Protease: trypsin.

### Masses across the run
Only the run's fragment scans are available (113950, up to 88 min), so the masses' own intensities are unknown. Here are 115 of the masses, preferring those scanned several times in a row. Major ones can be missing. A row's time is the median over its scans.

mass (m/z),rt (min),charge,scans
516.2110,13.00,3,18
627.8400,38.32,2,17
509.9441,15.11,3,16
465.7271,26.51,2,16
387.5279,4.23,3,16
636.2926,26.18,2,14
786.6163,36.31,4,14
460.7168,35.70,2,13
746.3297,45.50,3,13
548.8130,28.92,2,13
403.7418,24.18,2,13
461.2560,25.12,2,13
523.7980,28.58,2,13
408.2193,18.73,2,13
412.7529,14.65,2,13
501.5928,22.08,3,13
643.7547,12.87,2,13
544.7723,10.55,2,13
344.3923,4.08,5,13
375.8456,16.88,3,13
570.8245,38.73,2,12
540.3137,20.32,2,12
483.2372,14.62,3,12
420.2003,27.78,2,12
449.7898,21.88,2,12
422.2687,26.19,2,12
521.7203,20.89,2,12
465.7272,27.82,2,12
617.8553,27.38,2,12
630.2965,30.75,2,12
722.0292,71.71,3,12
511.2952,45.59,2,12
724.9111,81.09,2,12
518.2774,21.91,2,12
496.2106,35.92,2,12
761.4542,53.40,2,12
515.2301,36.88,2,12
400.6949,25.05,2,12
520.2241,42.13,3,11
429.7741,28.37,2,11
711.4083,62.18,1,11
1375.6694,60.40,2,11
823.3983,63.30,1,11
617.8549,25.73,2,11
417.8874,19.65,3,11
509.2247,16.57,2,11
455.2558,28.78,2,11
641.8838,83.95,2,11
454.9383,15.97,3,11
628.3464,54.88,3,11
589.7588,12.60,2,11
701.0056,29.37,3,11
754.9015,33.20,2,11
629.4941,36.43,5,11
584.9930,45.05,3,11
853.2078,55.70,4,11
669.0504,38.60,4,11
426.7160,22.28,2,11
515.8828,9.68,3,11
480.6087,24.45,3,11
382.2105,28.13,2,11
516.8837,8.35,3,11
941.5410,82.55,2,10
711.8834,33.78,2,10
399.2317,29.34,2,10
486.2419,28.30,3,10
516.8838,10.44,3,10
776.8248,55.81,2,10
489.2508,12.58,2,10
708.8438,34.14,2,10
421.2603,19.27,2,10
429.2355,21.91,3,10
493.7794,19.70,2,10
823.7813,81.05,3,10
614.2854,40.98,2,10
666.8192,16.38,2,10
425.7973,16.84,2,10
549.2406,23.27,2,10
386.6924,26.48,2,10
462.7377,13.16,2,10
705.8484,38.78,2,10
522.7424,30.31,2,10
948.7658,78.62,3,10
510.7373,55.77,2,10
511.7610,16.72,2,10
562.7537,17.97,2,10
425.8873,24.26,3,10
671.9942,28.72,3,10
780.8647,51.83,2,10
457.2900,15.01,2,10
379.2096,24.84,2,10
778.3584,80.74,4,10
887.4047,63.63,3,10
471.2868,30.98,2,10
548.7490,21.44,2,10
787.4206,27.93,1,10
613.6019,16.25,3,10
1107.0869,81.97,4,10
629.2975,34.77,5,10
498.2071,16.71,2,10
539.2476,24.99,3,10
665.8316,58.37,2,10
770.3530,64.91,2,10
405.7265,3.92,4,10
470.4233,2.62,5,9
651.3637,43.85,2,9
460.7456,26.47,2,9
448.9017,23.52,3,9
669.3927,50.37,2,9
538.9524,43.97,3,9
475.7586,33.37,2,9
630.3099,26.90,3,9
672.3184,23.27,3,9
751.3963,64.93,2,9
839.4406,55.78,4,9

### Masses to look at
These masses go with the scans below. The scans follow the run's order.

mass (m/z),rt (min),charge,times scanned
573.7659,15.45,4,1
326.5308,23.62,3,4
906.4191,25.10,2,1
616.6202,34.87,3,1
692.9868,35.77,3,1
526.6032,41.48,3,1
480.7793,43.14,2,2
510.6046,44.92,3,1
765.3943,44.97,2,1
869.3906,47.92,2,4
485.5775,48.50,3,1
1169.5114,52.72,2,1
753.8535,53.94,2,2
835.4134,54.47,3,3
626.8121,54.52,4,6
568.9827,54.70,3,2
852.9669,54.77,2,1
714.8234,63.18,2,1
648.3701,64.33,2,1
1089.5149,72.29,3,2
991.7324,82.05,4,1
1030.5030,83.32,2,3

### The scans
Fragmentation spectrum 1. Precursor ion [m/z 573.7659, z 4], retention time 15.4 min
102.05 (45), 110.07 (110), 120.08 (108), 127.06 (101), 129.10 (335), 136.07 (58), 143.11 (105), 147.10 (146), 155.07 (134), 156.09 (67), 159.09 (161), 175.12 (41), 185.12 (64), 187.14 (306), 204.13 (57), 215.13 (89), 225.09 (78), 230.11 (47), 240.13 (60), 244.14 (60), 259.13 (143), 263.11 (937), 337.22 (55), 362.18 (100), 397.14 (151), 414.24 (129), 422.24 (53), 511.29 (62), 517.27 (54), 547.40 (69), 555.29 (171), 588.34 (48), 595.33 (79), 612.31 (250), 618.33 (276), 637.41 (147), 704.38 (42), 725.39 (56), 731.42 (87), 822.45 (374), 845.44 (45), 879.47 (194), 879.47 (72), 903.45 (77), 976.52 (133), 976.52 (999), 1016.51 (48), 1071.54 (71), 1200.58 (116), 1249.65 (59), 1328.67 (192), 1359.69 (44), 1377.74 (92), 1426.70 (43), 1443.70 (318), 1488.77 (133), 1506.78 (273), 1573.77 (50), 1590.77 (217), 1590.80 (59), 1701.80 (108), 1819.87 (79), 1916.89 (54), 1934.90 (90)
Hits:
#1 GNWDTEFNKEHTEERPFR	highly likely
Ions assigned: 110.07 is immonium H, 120.08 is immonium F, 159.09 is immonium W, 175.12 is y(1), 704.38 is y(5), 1071.54 is y(8), 1200.58 is y(9), 1328.67 is y(10), 1701.80 is y(13)-NH3, 1819.87 is y(14), 1916.89 is y(15)-H2O, 1934.90 is y(15)

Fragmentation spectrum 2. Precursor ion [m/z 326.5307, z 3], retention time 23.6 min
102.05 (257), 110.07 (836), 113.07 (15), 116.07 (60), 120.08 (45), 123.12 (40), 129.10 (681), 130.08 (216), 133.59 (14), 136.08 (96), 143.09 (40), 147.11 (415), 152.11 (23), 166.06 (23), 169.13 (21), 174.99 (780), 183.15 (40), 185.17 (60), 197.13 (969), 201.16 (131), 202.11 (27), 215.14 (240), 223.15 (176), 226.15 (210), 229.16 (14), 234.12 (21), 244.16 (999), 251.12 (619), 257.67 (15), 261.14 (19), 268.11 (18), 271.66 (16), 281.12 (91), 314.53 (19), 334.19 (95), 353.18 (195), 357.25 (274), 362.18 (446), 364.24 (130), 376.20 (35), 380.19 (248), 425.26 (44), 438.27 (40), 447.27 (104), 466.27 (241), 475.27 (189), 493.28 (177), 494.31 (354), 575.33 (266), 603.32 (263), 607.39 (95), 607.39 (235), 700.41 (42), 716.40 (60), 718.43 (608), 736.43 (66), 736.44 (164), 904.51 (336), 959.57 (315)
Hits:
#1 QLELHLPK	almost certain
Ions assigned: 102.05 is immonium E, 110.07 is immonium H, 147.11 is y(1), 244.16 is y(2), 353.18 is b(3)-H2O, 357.25 is y(3), 362.18 is internal ELH-H2O, 380.19 is internal ELH, 425.26 is y(7)++, 466.27 is b(4)-H2O, 494.31 is y(4), 603.32 is b(5)-H2O, 607.39 is y(5), 716.40 is b(6)-H2O, 718.43 is y(6)-H2O, 736.44 is y(6)

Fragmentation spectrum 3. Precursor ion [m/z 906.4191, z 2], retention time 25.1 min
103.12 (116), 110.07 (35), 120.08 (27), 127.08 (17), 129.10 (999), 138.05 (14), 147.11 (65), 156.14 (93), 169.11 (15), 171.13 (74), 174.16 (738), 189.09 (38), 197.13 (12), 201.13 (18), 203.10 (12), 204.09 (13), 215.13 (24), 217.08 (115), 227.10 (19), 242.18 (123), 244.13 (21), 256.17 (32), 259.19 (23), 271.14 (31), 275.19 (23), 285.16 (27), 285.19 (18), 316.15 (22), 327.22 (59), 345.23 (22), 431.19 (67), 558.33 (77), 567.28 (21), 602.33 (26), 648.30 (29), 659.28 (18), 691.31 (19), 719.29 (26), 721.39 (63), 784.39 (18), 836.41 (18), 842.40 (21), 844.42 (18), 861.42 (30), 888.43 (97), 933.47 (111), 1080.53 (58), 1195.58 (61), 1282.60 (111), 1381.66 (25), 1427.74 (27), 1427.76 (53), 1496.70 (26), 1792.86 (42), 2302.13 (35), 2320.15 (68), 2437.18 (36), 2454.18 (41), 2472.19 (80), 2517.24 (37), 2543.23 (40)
Hits:
#1 SEVDVSDFPDYPADKK	almost certain
Ions assigned: 120.08 is immonium F, 129.10 is y(1)-H2O, 189.09 is a(2), 217.08 is b(2), 316.15 is b(3), 431.19 is b(4), 558.33 is y(5), 721.39 is y(6), 836.41 is y(7), 933.47 is y(8), 1080.53 is y(9), 1195.58 is y(10), 1282.60 is y(11), 1381.66 is y(12), 1496.70 is y(13)

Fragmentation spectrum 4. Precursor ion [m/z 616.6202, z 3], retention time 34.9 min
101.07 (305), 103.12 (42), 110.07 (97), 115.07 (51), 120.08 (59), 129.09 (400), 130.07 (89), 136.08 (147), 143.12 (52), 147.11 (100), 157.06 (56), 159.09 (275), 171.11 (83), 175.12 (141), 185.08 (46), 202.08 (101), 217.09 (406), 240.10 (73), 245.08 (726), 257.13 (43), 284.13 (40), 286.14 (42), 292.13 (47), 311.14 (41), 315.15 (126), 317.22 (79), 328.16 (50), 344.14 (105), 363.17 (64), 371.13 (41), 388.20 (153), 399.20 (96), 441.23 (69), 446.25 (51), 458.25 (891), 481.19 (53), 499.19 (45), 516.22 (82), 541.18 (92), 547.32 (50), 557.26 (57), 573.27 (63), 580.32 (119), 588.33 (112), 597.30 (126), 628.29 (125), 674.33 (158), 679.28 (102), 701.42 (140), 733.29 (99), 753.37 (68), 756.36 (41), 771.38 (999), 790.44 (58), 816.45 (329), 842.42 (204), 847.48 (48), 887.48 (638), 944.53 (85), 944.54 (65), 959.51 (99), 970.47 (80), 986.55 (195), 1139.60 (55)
Hits:
#1 SNWQYAQQAPTDPWR	almost certain
Ions assigned: 101.07 is immonium Q, 136.08 is immonium Y, 159.09 is immonium W, 175.12 is y(1), 202.08 is b(2), 328.16 is internal AQQ, 363.17 is internal QYA, 371.13 is b(3)-NH3, 399.20 is internal AQQA, 441.23 is y(3)-NH3, 458.25 is y(3), 499.19 is b(4)-NH3, 516.22 is b(4), 573.27 is y(4), 674.33 is y(5), 679.28 is b(5), 733.29 is b(6)-NH3, 753.37 is y(6)-H2O, 771.38 is y(6), 842.42 is y(7), 970.47 is y(8)

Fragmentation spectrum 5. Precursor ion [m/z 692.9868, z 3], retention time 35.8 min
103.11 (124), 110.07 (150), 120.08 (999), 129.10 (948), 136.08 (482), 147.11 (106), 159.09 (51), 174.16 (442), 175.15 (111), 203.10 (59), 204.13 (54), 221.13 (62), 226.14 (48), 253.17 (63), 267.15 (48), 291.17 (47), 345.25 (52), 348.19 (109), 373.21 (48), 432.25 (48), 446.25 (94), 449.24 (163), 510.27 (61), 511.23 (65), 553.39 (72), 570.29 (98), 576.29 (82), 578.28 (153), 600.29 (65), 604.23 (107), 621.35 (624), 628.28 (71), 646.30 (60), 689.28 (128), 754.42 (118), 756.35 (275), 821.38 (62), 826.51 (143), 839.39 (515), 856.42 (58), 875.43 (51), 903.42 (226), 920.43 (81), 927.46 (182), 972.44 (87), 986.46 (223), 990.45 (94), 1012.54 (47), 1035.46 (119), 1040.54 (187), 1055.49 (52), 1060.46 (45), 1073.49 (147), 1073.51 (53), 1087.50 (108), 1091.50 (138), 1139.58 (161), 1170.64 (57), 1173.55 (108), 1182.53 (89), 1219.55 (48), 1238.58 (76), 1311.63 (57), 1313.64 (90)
Hits:
#1 KPTGGEEGFSTFFNETGSGK	almost certain
Ions assigned: 120.08 is immonium F, 129.10 is y(1)-H2O, 204.13 is y(2), 221.13 is b(5)++, 291.17 is y(3), 348.19 is y(4), 449.24 is y(5), 570.29 is b(6), 578.28 is y(6), 756.35 is b(8), 821.38 is y(8)-H2O, 839.39 is y(8), 875.43 is a(9), 903.42 is b(9), 972.44 is b(10)-H2O, 986.46 is y(9), 990.45 is b(10), 1073.49 is b(11)-H2O, 1087.50 is y(10), 1091.50 is b(11), 1238.58 is b(12)

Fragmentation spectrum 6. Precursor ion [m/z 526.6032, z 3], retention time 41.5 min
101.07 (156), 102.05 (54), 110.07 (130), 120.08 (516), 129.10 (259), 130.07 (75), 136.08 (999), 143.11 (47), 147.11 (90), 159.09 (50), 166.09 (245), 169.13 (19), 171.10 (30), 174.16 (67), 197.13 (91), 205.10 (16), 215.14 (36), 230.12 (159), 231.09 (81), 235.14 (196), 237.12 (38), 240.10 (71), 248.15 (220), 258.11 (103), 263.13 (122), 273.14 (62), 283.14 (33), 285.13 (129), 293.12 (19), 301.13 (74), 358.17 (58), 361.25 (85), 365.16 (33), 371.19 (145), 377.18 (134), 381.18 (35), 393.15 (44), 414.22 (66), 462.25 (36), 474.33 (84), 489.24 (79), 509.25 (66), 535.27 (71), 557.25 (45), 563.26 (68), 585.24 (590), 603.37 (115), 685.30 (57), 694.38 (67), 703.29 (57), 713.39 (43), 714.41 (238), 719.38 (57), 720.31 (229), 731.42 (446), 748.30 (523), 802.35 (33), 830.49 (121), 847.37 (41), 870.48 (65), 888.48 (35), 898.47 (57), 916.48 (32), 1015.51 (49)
Hits:
#1 HFGENYVQELITK	almost certain
Ions assigned: 101.07 is immonium Q, 102.05 is immonium E, 110.07 is immonium H, 136.08 is immonium Y, 147.11 is y(1), 197.13 is internal IT-H2O, 205.10 is internal FG, 215.14 is internal IT, 285.13 is b(2), 293.12 is b(5)++, 361.25 is y(3), 371.19 is internal QEL, 377.18 is internal NYV, 474.33 is y(4), 557.25 is a(5), 585.24 is b(5), 603.37 is y(5), 714.41 is y(6)-NH3, 720.31 is a(6), 731.42 is y(6), 748.30 is b(6), 830.49 is y(7), 847.37 is b(7)

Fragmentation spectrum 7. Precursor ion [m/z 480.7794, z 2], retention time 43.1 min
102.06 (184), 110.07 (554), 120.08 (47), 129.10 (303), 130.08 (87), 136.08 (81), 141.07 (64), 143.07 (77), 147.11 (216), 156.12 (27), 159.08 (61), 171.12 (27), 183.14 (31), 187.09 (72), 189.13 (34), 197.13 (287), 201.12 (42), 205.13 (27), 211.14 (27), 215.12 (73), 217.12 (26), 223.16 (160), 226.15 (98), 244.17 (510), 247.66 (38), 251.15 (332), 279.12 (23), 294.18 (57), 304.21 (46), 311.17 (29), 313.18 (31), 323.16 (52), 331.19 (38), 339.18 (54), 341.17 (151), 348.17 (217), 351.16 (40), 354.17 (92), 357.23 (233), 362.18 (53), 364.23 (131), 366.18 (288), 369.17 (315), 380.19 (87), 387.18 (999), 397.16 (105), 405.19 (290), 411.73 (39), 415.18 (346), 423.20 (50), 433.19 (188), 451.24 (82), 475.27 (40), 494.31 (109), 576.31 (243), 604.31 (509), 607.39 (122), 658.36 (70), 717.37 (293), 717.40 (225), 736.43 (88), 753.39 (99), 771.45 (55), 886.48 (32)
Relative to scan 2, the neutral mass is about 17.03 Da lighter. Shared peaks include that scan's y(1), y(2), y(4), y(5) and y(6).
Hits:
#1 (pyro)-QLELHLPK	almost certain
Ions assigned: 102.06 is immonium E, 110.07 is immonium H, 147.11 is y(1), 197.13 is a(2), 226.15 is y(2)-H2O, 244.17 is y(2), 247.66 is y(4)++, 354.17 is b(3), 362.18 is internal ELH-H2O, 380.19 is internal ELH, 494.31 is y(4), 576.31 is a(5), 604.31 is b(5), 607.39 is y(5), 717.40 is b(6), 736.43 is y(6)

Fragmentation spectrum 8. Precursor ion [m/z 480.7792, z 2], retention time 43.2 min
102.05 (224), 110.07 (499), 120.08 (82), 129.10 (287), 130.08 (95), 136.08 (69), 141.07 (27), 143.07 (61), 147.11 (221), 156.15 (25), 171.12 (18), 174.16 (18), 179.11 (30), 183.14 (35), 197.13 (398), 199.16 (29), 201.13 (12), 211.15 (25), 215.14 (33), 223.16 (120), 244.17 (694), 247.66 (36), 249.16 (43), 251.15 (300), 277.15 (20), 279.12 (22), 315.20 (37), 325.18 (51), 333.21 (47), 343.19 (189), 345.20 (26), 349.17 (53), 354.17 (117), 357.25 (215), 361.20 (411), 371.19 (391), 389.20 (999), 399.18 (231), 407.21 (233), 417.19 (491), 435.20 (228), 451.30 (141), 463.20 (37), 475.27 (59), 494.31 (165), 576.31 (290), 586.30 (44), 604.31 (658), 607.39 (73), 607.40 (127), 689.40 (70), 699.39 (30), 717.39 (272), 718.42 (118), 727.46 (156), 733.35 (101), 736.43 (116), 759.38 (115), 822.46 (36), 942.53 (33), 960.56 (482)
The same precursor as scan 7 and at about the same time. Recurring here: that scan's b(5), b(6), y(1), y(2), y(4), y(4)++, y(5) and y(6).
Hits:
#1 (pyro)-QLELHLPK	almost certain
Ions assigned: 102.05 is immonium E, 110.07 is immonium H, 147.11 is y(1), 197.13 is a(2), 244.17 is y(2), 247.66 is y(4)++, 354.17 is b(3), 357.25 is y(3), 494.31 is y(4), 576.31 is a(5), 586.30 is b(5)-H2O, 604.31 is b(5), 607.39 is y(5), 689.40 is a(6), 699.39 is b(6)-H2O, 717.39 is b(6), 718.42 is y(6)-H2O, 736.43 is y(6), 960.56 is parent

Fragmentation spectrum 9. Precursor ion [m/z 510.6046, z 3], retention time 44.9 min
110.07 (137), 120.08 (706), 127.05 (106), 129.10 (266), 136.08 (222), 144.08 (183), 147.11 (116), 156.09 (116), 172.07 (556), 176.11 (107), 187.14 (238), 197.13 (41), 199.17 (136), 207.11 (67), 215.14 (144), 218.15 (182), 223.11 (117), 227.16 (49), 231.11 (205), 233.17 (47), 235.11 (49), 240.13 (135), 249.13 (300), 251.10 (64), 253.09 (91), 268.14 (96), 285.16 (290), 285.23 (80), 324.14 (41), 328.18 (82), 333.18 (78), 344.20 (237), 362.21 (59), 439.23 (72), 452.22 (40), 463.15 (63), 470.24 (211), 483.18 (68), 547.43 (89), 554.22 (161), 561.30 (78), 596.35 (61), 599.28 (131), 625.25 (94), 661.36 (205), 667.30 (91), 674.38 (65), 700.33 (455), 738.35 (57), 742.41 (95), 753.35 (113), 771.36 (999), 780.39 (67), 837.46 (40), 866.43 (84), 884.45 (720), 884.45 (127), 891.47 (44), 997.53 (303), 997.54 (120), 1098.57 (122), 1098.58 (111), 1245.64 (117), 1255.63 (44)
Hits:
#1 NGIFTLLATEHDAK	almost certain
Ions assigned: 120.08 is immonium F, 129.10 is y(1)-H2O, 144.08 is a(2), 147.11 is y(1), 172.07 is b(2), 187.14 is internal TL-CO, 197.13 is internal TL-H2O, 215.14 is internal TL, 218.15 is y(2), 253.09 is internal HD, 285.16 is b(3), 333.18 is y(3), 344.20 is internal IFT-H2O, 362.21 is internal IFT, 470.24 is y(4), 483.18 is internal TEHD, 599.28 is y(5), 700.33 is y(6), 742.41 is b(7)-NH3, 753.35 is y(7)-H2O, 771.36 is y(7), 866.43 is y(8)-H2O, 884.45 is y(8), 997.53 is y(9), 1098.58 is y(10), 1245.64 is y(11)

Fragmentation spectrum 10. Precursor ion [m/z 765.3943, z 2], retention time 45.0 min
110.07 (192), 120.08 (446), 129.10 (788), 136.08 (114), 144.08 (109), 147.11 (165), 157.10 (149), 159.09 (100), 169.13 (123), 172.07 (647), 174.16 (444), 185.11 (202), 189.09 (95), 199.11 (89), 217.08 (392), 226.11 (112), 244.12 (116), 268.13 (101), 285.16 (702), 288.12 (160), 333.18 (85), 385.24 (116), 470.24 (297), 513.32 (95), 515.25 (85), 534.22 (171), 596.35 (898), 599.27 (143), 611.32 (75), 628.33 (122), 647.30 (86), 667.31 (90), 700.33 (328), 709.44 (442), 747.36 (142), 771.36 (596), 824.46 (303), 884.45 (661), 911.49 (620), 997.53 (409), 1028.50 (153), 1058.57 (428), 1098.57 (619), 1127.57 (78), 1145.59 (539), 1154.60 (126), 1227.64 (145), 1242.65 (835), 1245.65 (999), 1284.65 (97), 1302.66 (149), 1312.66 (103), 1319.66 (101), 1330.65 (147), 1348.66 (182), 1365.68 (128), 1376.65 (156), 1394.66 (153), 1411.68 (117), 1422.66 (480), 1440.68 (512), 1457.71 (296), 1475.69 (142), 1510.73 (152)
The same neutral mass as scan 9, at another charge and at about the same time. Shared peaks include that scan's y(4), y(5), y(6), y(7), y(8), y(9), y(10) and y(11).
Hits:
#1 NGIFTLLATEHDAK	highly likely
Ions assigned: 110.07 is immonium H, 120.08 is immonium F, 129.10 is y(1)-H2O, 144.08 is a(2), 172.07 is b(2), 268.13 is b(3)-NH3, 285.16 is b(3), 333.18 is y(3), 470.24 is y(4), 515.25 is b(5)-H2O, 599.27 is y(5), 700.33 is y(6), 771.36 is y(7), 884.45 is y(8), 997.53 is y(9), 1098.57 is y(10), 1227.64 is y(11)-H2O, 1245.65 is y(11), 1312.66 is b(12), 1365.68 is b(13)-H2O

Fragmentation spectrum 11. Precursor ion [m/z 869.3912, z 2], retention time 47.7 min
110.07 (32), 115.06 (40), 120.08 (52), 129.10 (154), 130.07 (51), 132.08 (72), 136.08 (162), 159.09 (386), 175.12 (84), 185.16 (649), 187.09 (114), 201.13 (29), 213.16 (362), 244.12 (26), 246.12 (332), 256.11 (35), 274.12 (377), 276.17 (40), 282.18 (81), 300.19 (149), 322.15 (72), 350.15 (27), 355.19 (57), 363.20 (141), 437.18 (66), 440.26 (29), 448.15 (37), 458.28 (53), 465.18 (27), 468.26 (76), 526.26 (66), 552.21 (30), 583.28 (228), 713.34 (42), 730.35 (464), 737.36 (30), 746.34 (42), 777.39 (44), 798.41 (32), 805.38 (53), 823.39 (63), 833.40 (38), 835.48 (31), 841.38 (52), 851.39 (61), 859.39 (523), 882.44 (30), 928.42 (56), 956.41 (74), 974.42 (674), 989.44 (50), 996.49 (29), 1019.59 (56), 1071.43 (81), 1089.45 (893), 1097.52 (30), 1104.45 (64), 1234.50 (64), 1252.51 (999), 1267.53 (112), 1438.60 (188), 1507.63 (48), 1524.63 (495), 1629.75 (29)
Hits:
#1 LVSWYDN(deam)EFGYSTR	almost certain
Ions assigned: 120.08 is immonium F, 136.08 is immonium Y, 159.09 is immonium W, 175.12 is y(1), 185.16 is a(2), 213.16 is b(2), 246.12 is internal SW-CO, 256.11 is internal SW-H2O, 274.12 is internal SW, 282.18 is b(3)-H2O, 300.19 is b(3), 322.15 is internal WY-CO, 350.15 is internal WY, 363.20 is y(3), 437.18 is internal SWY, 465.18 is internal WYD, 468.26 is b(4)-H2O, 526.26 is y(4), 552.21 is internal SWYD, 583.28 is y(5), 730.35 is y(6), 841.38 is y(7)-H2O, 859.39 is y(7), 956.41 is y(8)-H2O, 974.42 is y(8), 1071.43 is y(9)-H2O, 1089.45 is y(9), 1234.50 is y(10)-H2O, 1252.51 is y(10), 1438.60 is y(11), 1507.63 is y(12)-H2O

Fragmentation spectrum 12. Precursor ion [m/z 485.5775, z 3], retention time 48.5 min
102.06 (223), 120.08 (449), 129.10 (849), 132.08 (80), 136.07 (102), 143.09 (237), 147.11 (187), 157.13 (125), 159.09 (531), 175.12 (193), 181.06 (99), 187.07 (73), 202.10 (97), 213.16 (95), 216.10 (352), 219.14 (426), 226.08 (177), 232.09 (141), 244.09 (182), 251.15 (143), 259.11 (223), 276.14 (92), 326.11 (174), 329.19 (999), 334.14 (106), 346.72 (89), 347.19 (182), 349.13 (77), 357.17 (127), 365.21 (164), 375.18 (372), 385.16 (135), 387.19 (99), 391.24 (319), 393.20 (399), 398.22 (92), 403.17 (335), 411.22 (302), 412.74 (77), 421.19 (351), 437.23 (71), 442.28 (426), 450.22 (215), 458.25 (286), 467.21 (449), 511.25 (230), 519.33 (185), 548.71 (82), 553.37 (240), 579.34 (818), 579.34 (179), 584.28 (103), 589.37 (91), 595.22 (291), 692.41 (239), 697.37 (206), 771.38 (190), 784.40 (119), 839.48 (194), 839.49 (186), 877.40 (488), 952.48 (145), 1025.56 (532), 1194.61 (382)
Hits:
#1 NEWGEFLHIPGR	almost certain
Ions assigned: 102.06 is immonium E, 120.08 is immonium F, 175.12 is y(1), 216.10 is a(2), 226.08 is b(2)-H2O, 244.09 is b(2), 329.19 is y(3), 334.14 is internal GEF, 346.72 is y(6)++, 398.22 is internal FLH, 442.28 is y(4), 579.34 is y(5), 692.41 is y(6), 839.49 is y(7), 1025.56 is y(9), 1194.61 is y(10)-NH3

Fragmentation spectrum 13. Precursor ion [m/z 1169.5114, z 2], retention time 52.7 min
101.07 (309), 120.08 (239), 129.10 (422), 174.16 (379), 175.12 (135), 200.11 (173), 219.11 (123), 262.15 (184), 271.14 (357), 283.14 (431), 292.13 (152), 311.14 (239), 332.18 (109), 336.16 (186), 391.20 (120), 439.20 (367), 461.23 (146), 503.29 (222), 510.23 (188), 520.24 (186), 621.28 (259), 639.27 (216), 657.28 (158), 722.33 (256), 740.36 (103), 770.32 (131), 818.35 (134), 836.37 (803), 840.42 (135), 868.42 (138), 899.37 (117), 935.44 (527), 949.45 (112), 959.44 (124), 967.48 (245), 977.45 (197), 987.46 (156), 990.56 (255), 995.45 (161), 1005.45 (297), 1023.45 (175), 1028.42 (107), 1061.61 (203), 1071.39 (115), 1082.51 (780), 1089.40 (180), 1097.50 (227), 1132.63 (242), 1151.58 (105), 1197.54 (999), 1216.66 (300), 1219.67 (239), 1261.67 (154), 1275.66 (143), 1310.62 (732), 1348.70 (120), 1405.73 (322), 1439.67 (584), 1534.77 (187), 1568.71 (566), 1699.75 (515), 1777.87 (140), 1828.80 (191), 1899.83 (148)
Hits:
#1 FYQAEMEELDFVNTTEESR	almost certain
Ions assigned: 101.07 is immonium Q, 120.08 is immonium F, 175.12 is y(1), 262.15 is y(2), 283.14 is a(2), 292.13 is internal YQ, 311.14 is b(2), 439.20 is b(3), 510.23 is b(4), 520.24 is y(4), 621.28 is y(5), 639.27 is b(5), 722.33 is y(6), 770.32 is b(6), 818.35 is y(7)-H2O, 836.37 is y(7), 899.37 is b(7), 935.44 is y(8), 1005.45 is y(17)-H2O++, 1028.42 is b(8), 1082.51 is y(9), 1197.54 is y(10), 1310.62 is y(11), 1439.67 is y(12), 1568.71 is y(13), 1699.75 is y(14), 1828.80 is y(15), 1899.83 is y(16)

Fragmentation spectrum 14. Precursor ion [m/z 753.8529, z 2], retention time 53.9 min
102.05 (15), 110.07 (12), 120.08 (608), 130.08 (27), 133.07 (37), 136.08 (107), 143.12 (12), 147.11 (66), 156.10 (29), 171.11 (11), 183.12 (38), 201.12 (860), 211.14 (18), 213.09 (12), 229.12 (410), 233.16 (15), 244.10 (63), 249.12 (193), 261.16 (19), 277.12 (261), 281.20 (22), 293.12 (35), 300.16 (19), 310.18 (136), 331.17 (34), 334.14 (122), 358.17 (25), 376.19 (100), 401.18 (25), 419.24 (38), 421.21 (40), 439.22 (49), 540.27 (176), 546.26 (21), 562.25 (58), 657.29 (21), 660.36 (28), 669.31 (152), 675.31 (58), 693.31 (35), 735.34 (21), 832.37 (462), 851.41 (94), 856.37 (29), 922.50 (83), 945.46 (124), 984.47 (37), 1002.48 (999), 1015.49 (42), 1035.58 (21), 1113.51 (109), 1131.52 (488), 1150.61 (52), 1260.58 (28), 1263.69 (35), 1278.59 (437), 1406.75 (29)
Hits:
#1 DIFEGLYETEYK	almost certain
Ions assigned: 102.05 is immonium E, 120.08 is immonium F, 136.08 is immonium Y, 143.12 is internal GL-CO, 147.11 is y(1), 171.11 is internal GL, 201.12 is a(2), 229.12 is b(2), 233.16 is internal IF-CO, 249.12 is internal FE-CO, 261.16 is internal IF, 277.12 is internal FE, 300.16 is internal EGL, 310.18 is y(2), 334.14 is internal FEG, 358.17 is b(3)-H2O, 421.21 is y(3)-H2O, 439.22 is y(3), 540.27 is y(4), 562.25 is b(5), 669.31 is y(5), 832.37 is y(6), 945.46 is y(7), 984.47 is y(8)-H2O, 1002.48 is y(8), 1113.51 is y(9)-H2O, 1131.52 is y(9), 1260.58 is y(10)-H2O, 1278.59 is y(10)
Probably mixed in: DQIDIYVDSALVR, charge 2, m/z 753.89; its peaks: 922.50 is y(8), 1035.58 is y(9), 1150.61 is y(10), 1263.69 is y(11)

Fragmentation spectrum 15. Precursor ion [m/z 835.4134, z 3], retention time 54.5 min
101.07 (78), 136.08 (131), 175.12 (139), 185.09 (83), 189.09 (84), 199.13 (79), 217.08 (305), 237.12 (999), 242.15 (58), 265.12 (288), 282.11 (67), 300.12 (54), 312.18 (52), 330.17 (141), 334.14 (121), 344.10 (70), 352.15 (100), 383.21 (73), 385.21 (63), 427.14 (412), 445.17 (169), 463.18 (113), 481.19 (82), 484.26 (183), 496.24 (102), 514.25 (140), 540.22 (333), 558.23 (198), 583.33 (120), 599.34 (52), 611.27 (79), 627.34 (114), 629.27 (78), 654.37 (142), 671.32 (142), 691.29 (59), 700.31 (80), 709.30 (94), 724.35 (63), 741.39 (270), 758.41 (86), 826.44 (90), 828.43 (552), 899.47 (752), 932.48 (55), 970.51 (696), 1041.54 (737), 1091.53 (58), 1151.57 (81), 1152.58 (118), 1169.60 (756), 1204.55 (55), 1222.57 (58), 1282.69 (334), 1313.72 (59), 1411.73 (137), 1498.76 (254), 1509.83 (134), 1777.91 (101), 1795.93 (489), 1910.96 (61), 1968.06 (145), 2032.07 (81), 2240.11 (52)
Hits:
#1 TYSELDPSLSEIQAAASSAVTAHR	almost certain
Ions assigned: 101.07 is immonium Q, 136.08 is immonium Y, 175.12 is y(1), 185.09 is internal PS, 189.09 is internal SE-CO, 217.08 is internal SE, 237.12 is a(2), 242.15 is internal IQ, 265.12 is b(2), 312.18 is y(2), 330.17 is internal SEL, 334.14 is b(3)-H2O, 352.15 is b(3), 383.21 is y(3), 385.21 is internal PSLS, 463.18 is b(4)-H2O, 481.19 is b(4), 484.26 is y(4), 514.25 is internal PSLSE, 583.33 is y(5), 627.34 is internal PSLSEI, 654.37 is y(6), 691.29 is b(6)-H2O, 709.30 is b(6), 741.39 is y(7), 828.43 is y(8), 899.47 is y(9), 970.51 is y(10), 1041.54 is y(11), 1152.58 is y(12)-NH3, 1169.60 is y(12), 1204.55 is b(11)-H2O, 1282.69 is y(13), 1411.73 is y(14), 1498.76 is y(15), 1777.91 is y(18)-H2O, 1795.93 is y(18), 1910.96 is y(19), 2240.11 is y(22)

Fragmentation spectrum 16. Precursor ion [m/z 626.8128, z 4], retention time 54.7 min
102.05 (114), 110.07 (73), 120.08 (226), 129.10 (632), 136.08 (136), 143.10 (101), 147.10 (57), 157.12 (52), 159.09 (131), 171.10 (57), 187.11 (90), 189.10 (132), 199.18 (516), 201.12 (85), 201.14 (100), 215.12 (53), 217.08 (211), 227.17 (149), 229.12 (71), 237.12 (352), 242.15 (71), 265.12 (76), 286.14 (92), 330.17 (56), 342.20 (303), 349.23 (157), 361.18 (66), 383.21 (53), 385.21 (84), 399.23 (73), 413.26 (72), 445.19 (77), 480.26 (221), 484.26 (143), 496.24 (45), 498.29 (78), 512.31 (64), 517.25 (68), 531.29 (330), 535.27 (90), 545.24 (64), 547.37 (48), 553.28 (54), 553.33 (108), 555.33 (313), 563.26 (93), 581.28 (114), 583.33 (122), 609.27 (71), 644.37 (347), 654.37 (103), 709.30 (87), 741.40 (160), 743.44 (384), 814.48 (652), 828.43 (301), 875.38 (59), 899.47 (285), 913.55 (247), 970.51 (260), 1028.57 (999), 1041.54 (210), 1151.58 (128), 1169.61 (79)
The same neutral mass as scan 15, in a different charge state and at about the same time. Recurring here: that scan's y(5), y(6), y(7), y(8), y(9), y(10), y(11) and y(12).
Hits:
#1 TYSELDPSLSEIQAAASSAVTAHR	almost certain
Ions assigned: 102.05 is immonium E, 110.07 is immonium H, 136.08 is immonium Y, 237.12 is a(2), 265.12 is b(2), 330.17 is internal SEL, 383.21 is y(3), 385.21 is internal PSLS, 445.19 is internal SELD, 484.26 is y(4), 583.33 is y(5), 654.37 is y(6), 709.30 is b(6), 741.40 is y(7), 828.43 is y(8), 875.38 is b(8)-H2O, 899.47 is y(9), 970.51 is y(10), 1041.54 is y(11), 1151.58 is y(12)-H2O, 1169.61 is y(12)

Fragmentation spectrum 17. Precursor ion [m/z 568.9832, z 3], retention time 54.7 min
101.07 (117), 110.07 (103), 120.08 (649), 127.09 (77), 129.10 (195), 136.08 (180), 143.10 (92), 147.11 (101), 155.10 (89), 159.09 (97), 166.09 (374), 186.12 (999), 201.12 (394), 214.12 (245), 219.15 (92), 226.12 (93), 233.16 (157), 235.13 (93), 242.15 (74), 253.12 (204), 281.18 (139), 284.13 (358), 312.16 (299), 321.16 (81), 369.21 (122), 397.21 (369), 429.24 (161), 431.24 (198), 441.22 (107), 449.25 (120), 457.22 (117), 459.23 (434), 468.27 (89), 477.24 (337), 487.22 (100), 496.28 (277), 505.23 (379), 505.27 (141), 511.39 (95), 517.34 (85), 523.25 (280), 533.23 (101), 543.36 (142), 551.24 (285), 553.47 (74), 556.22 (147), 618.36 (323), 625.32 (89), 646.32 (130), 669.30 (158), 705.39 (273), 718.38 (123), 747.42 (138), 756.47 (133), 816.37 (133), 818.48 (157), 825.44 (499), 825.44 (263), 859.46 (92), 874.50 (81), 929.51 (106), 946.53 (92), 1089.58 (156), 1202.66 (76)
Hits:
#1 IFDAAAGIQLSPQFVK	highly likely
Ions assigned: 101.07 is immonium Q, 120.08 is immonium F, 147.11 is y(1), 233.16 is a(2), 618.36 is y(5), 646.32 is b(7), 705.39 is y(6), 818.48 is y(7), 929.51 is y(8)-NH3, 946.53 is y(8)

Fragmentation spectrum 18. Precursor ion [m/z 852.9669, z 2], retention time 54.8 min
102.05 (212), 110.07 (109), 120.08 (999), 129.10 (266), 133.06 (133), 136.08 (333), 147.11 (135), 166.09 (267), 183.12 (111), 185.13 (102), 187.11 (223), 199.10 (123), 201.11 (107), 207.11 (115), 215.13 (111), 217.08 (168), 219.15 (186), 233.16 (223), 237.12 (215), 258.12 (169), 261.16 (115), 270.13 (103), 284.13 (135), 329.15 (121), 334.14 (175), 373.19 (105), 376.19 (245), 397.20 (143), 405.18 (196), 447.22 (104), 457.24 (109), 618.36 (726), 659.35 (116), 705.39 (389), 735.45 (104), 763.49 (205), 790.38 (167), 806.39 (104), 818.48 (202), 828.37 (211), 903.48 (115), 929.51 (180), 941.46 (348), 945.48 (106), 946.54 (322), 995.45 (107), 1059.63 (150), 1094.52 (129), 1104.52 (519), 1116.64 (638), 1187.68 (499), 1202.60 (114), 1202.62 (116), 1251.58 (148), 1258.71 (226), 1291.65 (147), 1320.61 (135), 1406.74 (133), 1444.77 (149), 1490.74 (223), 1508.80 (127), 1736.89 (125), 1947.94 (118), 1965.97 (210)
Same neutral mass as scan 17, at another charge and at about the same time. Recurring here: scan 17's y(1), y(5), y(6), y(7) and y(8).
Hits:
#1 IFDAAAGIQLSPQFVK	almost certain
Ions assigned: 120.08 is immonium F, 129.10 is y(1)-H2O, 147.11 is y(1), 233.16 is a(2), 261.16 is b(2), 334.14 is internal FDA, 373.19 is internal PQF, 376.19 is b(3), 405.18 is internal FDAA, 447.22 is b(4), 618.36 is y(5), 705.39 is y(6), 818.48 is y(7), 929.51 is y(8)-NH3, 946.54 is y(8), 1059.63 is y(9), 1116.64 is y(10), 1187.68 is y(11), 1258.71 is y(12), 1444.77 is y(14)

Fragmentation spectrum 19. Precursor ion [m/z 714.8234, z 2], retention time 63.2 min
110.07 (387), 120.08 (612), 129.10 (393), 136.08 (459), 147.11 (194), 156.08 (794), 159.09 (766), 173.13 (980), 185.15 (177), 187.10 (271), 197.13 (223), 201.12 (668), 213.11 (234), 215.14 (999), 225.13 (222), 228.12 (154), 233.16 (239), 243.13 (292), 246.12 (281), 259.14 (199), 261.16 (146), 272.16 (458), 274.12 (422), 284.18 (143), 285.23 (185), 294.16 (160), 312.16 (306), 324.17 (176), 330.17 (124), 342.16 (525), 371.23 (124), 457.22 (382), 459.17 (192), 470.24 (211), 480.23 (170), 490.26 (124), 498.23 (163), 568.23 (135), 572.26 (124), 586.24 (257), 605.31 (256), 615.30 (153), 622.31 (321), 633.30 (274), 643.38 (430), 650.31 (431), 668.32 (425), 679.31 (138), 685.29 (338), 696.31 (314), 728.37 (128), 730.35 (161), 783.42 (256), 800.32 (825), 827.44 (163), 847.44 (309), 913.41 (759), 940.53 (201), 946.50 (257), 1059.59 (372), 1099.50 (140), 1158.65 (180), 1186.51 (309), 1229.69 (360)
Hits:
#1 ELSWIDVEDWH	almost certain
Ions assigned: 110.07 is immonium H, 156.08 is y(1), 159.09 is immonium W, 215.14 is a(2), 225.13 is b(2)-H2O, 243.13 is b(2), 312.16 is b(3)-H2O, 330.17 is b(3), 342.16 is y(2), 498.23 is b(4)-H2O, 650.31 is y(10)++, 685.29 is y(5), 800.32 is y(6), 913.41 is y(7), 1099.50 is y(8), 1186.51 is y(9)

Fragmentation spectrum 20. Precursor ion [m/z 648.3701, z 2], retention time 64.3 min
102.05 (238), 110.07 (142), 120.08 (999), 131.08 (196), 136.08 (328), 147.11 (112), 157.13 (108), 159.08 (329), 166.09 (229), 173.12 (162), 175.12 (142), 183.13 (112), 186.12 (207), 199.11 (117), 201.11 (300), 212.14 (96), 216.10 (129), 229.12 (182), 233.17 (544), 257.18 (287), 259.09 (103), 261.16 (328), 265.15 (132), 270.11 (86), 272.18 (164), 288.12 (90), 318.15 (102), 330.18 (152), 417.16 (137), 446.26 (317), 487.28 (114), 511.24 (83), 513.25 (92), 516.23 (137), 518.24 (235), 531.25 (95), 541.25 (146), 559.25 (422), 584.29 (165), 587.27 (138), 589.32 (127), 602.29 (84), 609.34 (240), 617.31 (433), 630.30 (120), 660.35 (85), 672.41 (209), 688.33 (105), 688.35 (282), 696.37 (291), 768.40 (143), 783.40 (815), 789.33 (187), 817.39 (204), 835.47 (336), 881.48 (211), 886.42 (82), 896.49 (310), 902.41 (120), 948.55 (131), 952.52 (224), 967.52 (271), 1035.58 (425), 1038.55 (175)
Hits:
#1 FLSLYGQLLNK	almost certain
Ions assigned: 120.08 is immonium F, 136.08 is immonium Y, 147.11 is y(1), 233.17 is a(2), 261.16 is b(2), 330.18 is b(3)-H2O, 672.41 is y(6), 835.47 is y(7), 948.55 is y(8), 1035.58 is b(9)

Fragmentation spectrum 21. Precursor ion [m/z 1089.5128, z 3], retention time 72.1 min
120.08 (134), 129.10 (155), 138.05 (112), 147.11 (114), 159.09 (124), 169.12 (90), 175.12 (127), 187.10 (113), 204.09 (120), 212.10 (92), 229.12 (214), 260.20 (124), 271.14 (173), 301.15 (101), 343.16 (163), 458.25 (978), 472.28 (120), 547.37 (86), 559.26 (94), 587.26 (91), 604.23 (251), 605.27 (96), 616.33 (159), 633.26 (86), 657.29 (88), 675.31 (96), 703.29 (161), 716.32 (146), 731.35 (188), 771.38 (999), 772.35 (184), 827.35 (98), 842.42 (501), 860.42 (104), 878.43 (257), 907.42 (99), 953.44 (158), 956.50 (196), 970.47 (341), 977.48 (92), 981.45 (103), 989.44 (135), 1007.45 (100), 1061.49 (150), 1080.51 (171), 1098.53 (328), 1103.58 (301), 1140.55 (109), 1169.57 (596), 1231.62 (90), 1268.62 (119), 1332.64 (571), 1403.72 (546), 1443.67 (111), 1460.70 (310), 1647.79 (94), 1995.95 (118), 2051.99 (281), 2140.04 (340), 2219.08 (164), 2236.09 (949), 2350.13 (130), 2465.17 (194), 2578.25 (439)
Hits: unidentified

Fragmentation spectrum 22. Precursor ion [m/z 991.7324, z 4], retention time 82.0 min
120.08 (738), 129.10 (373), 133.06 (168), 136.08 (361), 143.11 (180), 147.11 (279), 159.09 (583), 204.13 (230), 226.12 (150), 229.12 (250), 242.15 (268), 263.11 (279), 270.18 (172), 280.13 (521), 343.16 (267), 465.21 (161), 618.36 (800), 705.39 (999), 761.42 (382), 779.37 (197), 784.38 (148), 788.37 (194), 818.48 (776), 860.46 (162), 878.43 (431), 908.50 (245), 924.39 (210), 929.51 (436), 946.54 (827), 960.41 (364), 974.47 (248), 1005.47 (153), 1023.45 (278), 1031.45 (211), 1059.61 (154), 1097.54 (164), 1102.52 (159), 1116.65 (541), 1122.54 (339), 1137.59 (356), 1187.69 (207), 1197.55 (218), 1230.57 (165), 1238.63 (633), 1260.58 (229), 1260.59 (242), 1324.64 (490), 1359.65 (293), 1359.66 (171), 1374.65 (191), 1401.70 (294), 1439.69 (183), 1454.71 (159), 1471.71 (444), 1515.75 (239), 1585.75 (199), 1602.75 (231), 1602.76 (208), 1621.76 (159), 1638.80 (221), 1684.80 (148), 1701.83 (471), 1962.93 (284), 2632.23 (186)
Hits:
#1 LDNPSGSLEFHLEYVFN(deam)GSPDIKSNVFADLSLYFK	less likely
#2 LDNPSGSLEFHLEYVFNGSPDIKSN(deam)VFADLSLYFK	less likely
#3 LDNPSGSLEFHLEYVFNGSPDIKSNVFADLSLYFK at M+1	less likely
Ions assigned (first sequence): 120.08 is immonium F, 136.08 is immonium Y, 229.12 is b(2), 343.16 is b(3), 784.38 is b(8), 1197.55 is b(11), 1324.64 is b(24)++, 1439.69 is b(13), 1585.75 is b(14)-NH3, 1602.75 is b(14), 1638.80 is y(28)-NH3++, 1684.80 is b(15)-NH3, 1701.83 is b(15)

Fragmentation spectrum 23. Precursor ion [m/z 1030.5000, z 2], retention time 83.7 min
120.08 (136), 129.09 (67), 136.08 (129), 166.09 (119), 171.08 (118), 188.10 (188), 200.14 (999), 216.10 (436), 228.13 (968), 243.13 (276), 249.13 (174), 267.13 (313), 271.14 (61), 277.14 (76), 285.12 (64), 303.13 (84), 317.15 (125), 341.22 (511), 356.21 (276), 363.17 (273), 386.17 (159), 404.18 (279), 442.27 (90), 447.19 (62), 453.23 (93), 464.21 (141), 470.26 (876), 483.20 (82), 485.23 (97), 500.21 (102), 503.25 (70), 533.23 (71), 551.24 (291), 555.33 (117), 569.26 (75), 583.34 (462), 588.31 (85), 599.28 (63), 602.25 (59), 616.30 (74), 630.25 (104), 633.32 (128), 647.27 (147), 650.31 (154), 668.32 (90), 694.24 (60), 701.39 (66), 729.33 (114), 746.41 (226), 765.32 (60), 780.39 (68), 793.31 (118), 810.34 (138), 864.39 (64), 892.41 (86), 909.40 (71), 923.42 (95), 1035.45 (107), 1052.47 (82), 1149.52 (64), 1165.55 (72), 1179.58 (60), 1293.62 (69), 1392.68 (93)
Hits:
#1 NIIELYFDNGNVVSTNTF	almost certain
Ions assigned: 120.08 is immonium F, 136.08 is immonium Y, 166.09 is y(1), 188.10 is internal TN-CO, 200.14 is a(2), 216.10 is internal TN, 228.13 is b(2), 243.13 is internal IE, 267.13 is y(2), 271.14 is internal GNV, 285.12 is internal STN-H2O, 303.13 is internal STN, 317.15 is internal TNT, 341.22 is b(3), 363.17 is y(3)-H2O, 404.18 is internal STNT, 442.27 is a(4), 453.23 is b(4)-NH3, 464.21 is y(4)-H2O, 470.26 is b(4), 551.24 is y(5)-H2O, 569.26 is y(5), 583.34 is b(5), 650.31 is y(6)-H2O, 668.32 is y(6), 746.41 is b(6), 1149.52 is y(11)-H2O, 1179.58 is b(10), 1293.62 is b(11), 1392.68 is b(12)

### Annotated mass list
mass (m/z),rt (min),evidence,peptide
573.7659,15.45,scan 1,GNWDTEFNKEHTEERPFR
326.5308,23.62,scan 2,QLELHLPK
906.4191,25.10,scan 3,SEVDVSDFPDYPADKK
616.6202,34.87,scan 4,SNWQYAQQAPTDPWR
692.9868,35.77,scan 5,KPTGGEEGFSTFFNETGSGK
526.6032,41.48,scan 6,HFGENYVQELITK
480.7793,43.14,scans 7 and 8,(pyro)-QLELHLPK
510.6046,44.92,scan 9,NGIFTLLATEHDAK
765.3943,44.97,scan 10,NGIFTLLATEHDAK
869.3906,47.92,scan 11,LVSWYDN(deam)EFGYSTR
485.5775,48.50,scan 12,NEWGEFLHIPGR
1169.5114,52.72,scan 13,FYQAEMEELDFVNTTEESR
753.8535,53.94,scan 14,DIFEGLYETEYK
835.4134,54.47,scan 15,TYSELDPSLSEIQAAASSAVTAHR
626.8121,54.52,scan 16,TYSELDPSLSEIQAAASSAVTAHR
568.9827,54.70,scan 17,IFDAAAGIQLSPQFVK
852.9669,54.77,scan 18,IFDAAAGIQLSPQFVK
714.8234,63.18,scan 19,ELSWIDVEDWH
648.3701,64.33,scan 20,FLSLYGQLLNK
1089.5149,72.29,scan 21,unassigned
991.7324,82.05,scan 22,LDNPSGSLEFHLEYVFN(deam)GSPDIKSNVFADLSLYFK (only a guess)
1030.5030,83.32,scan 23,NIIELYFDNGNVVSTNTF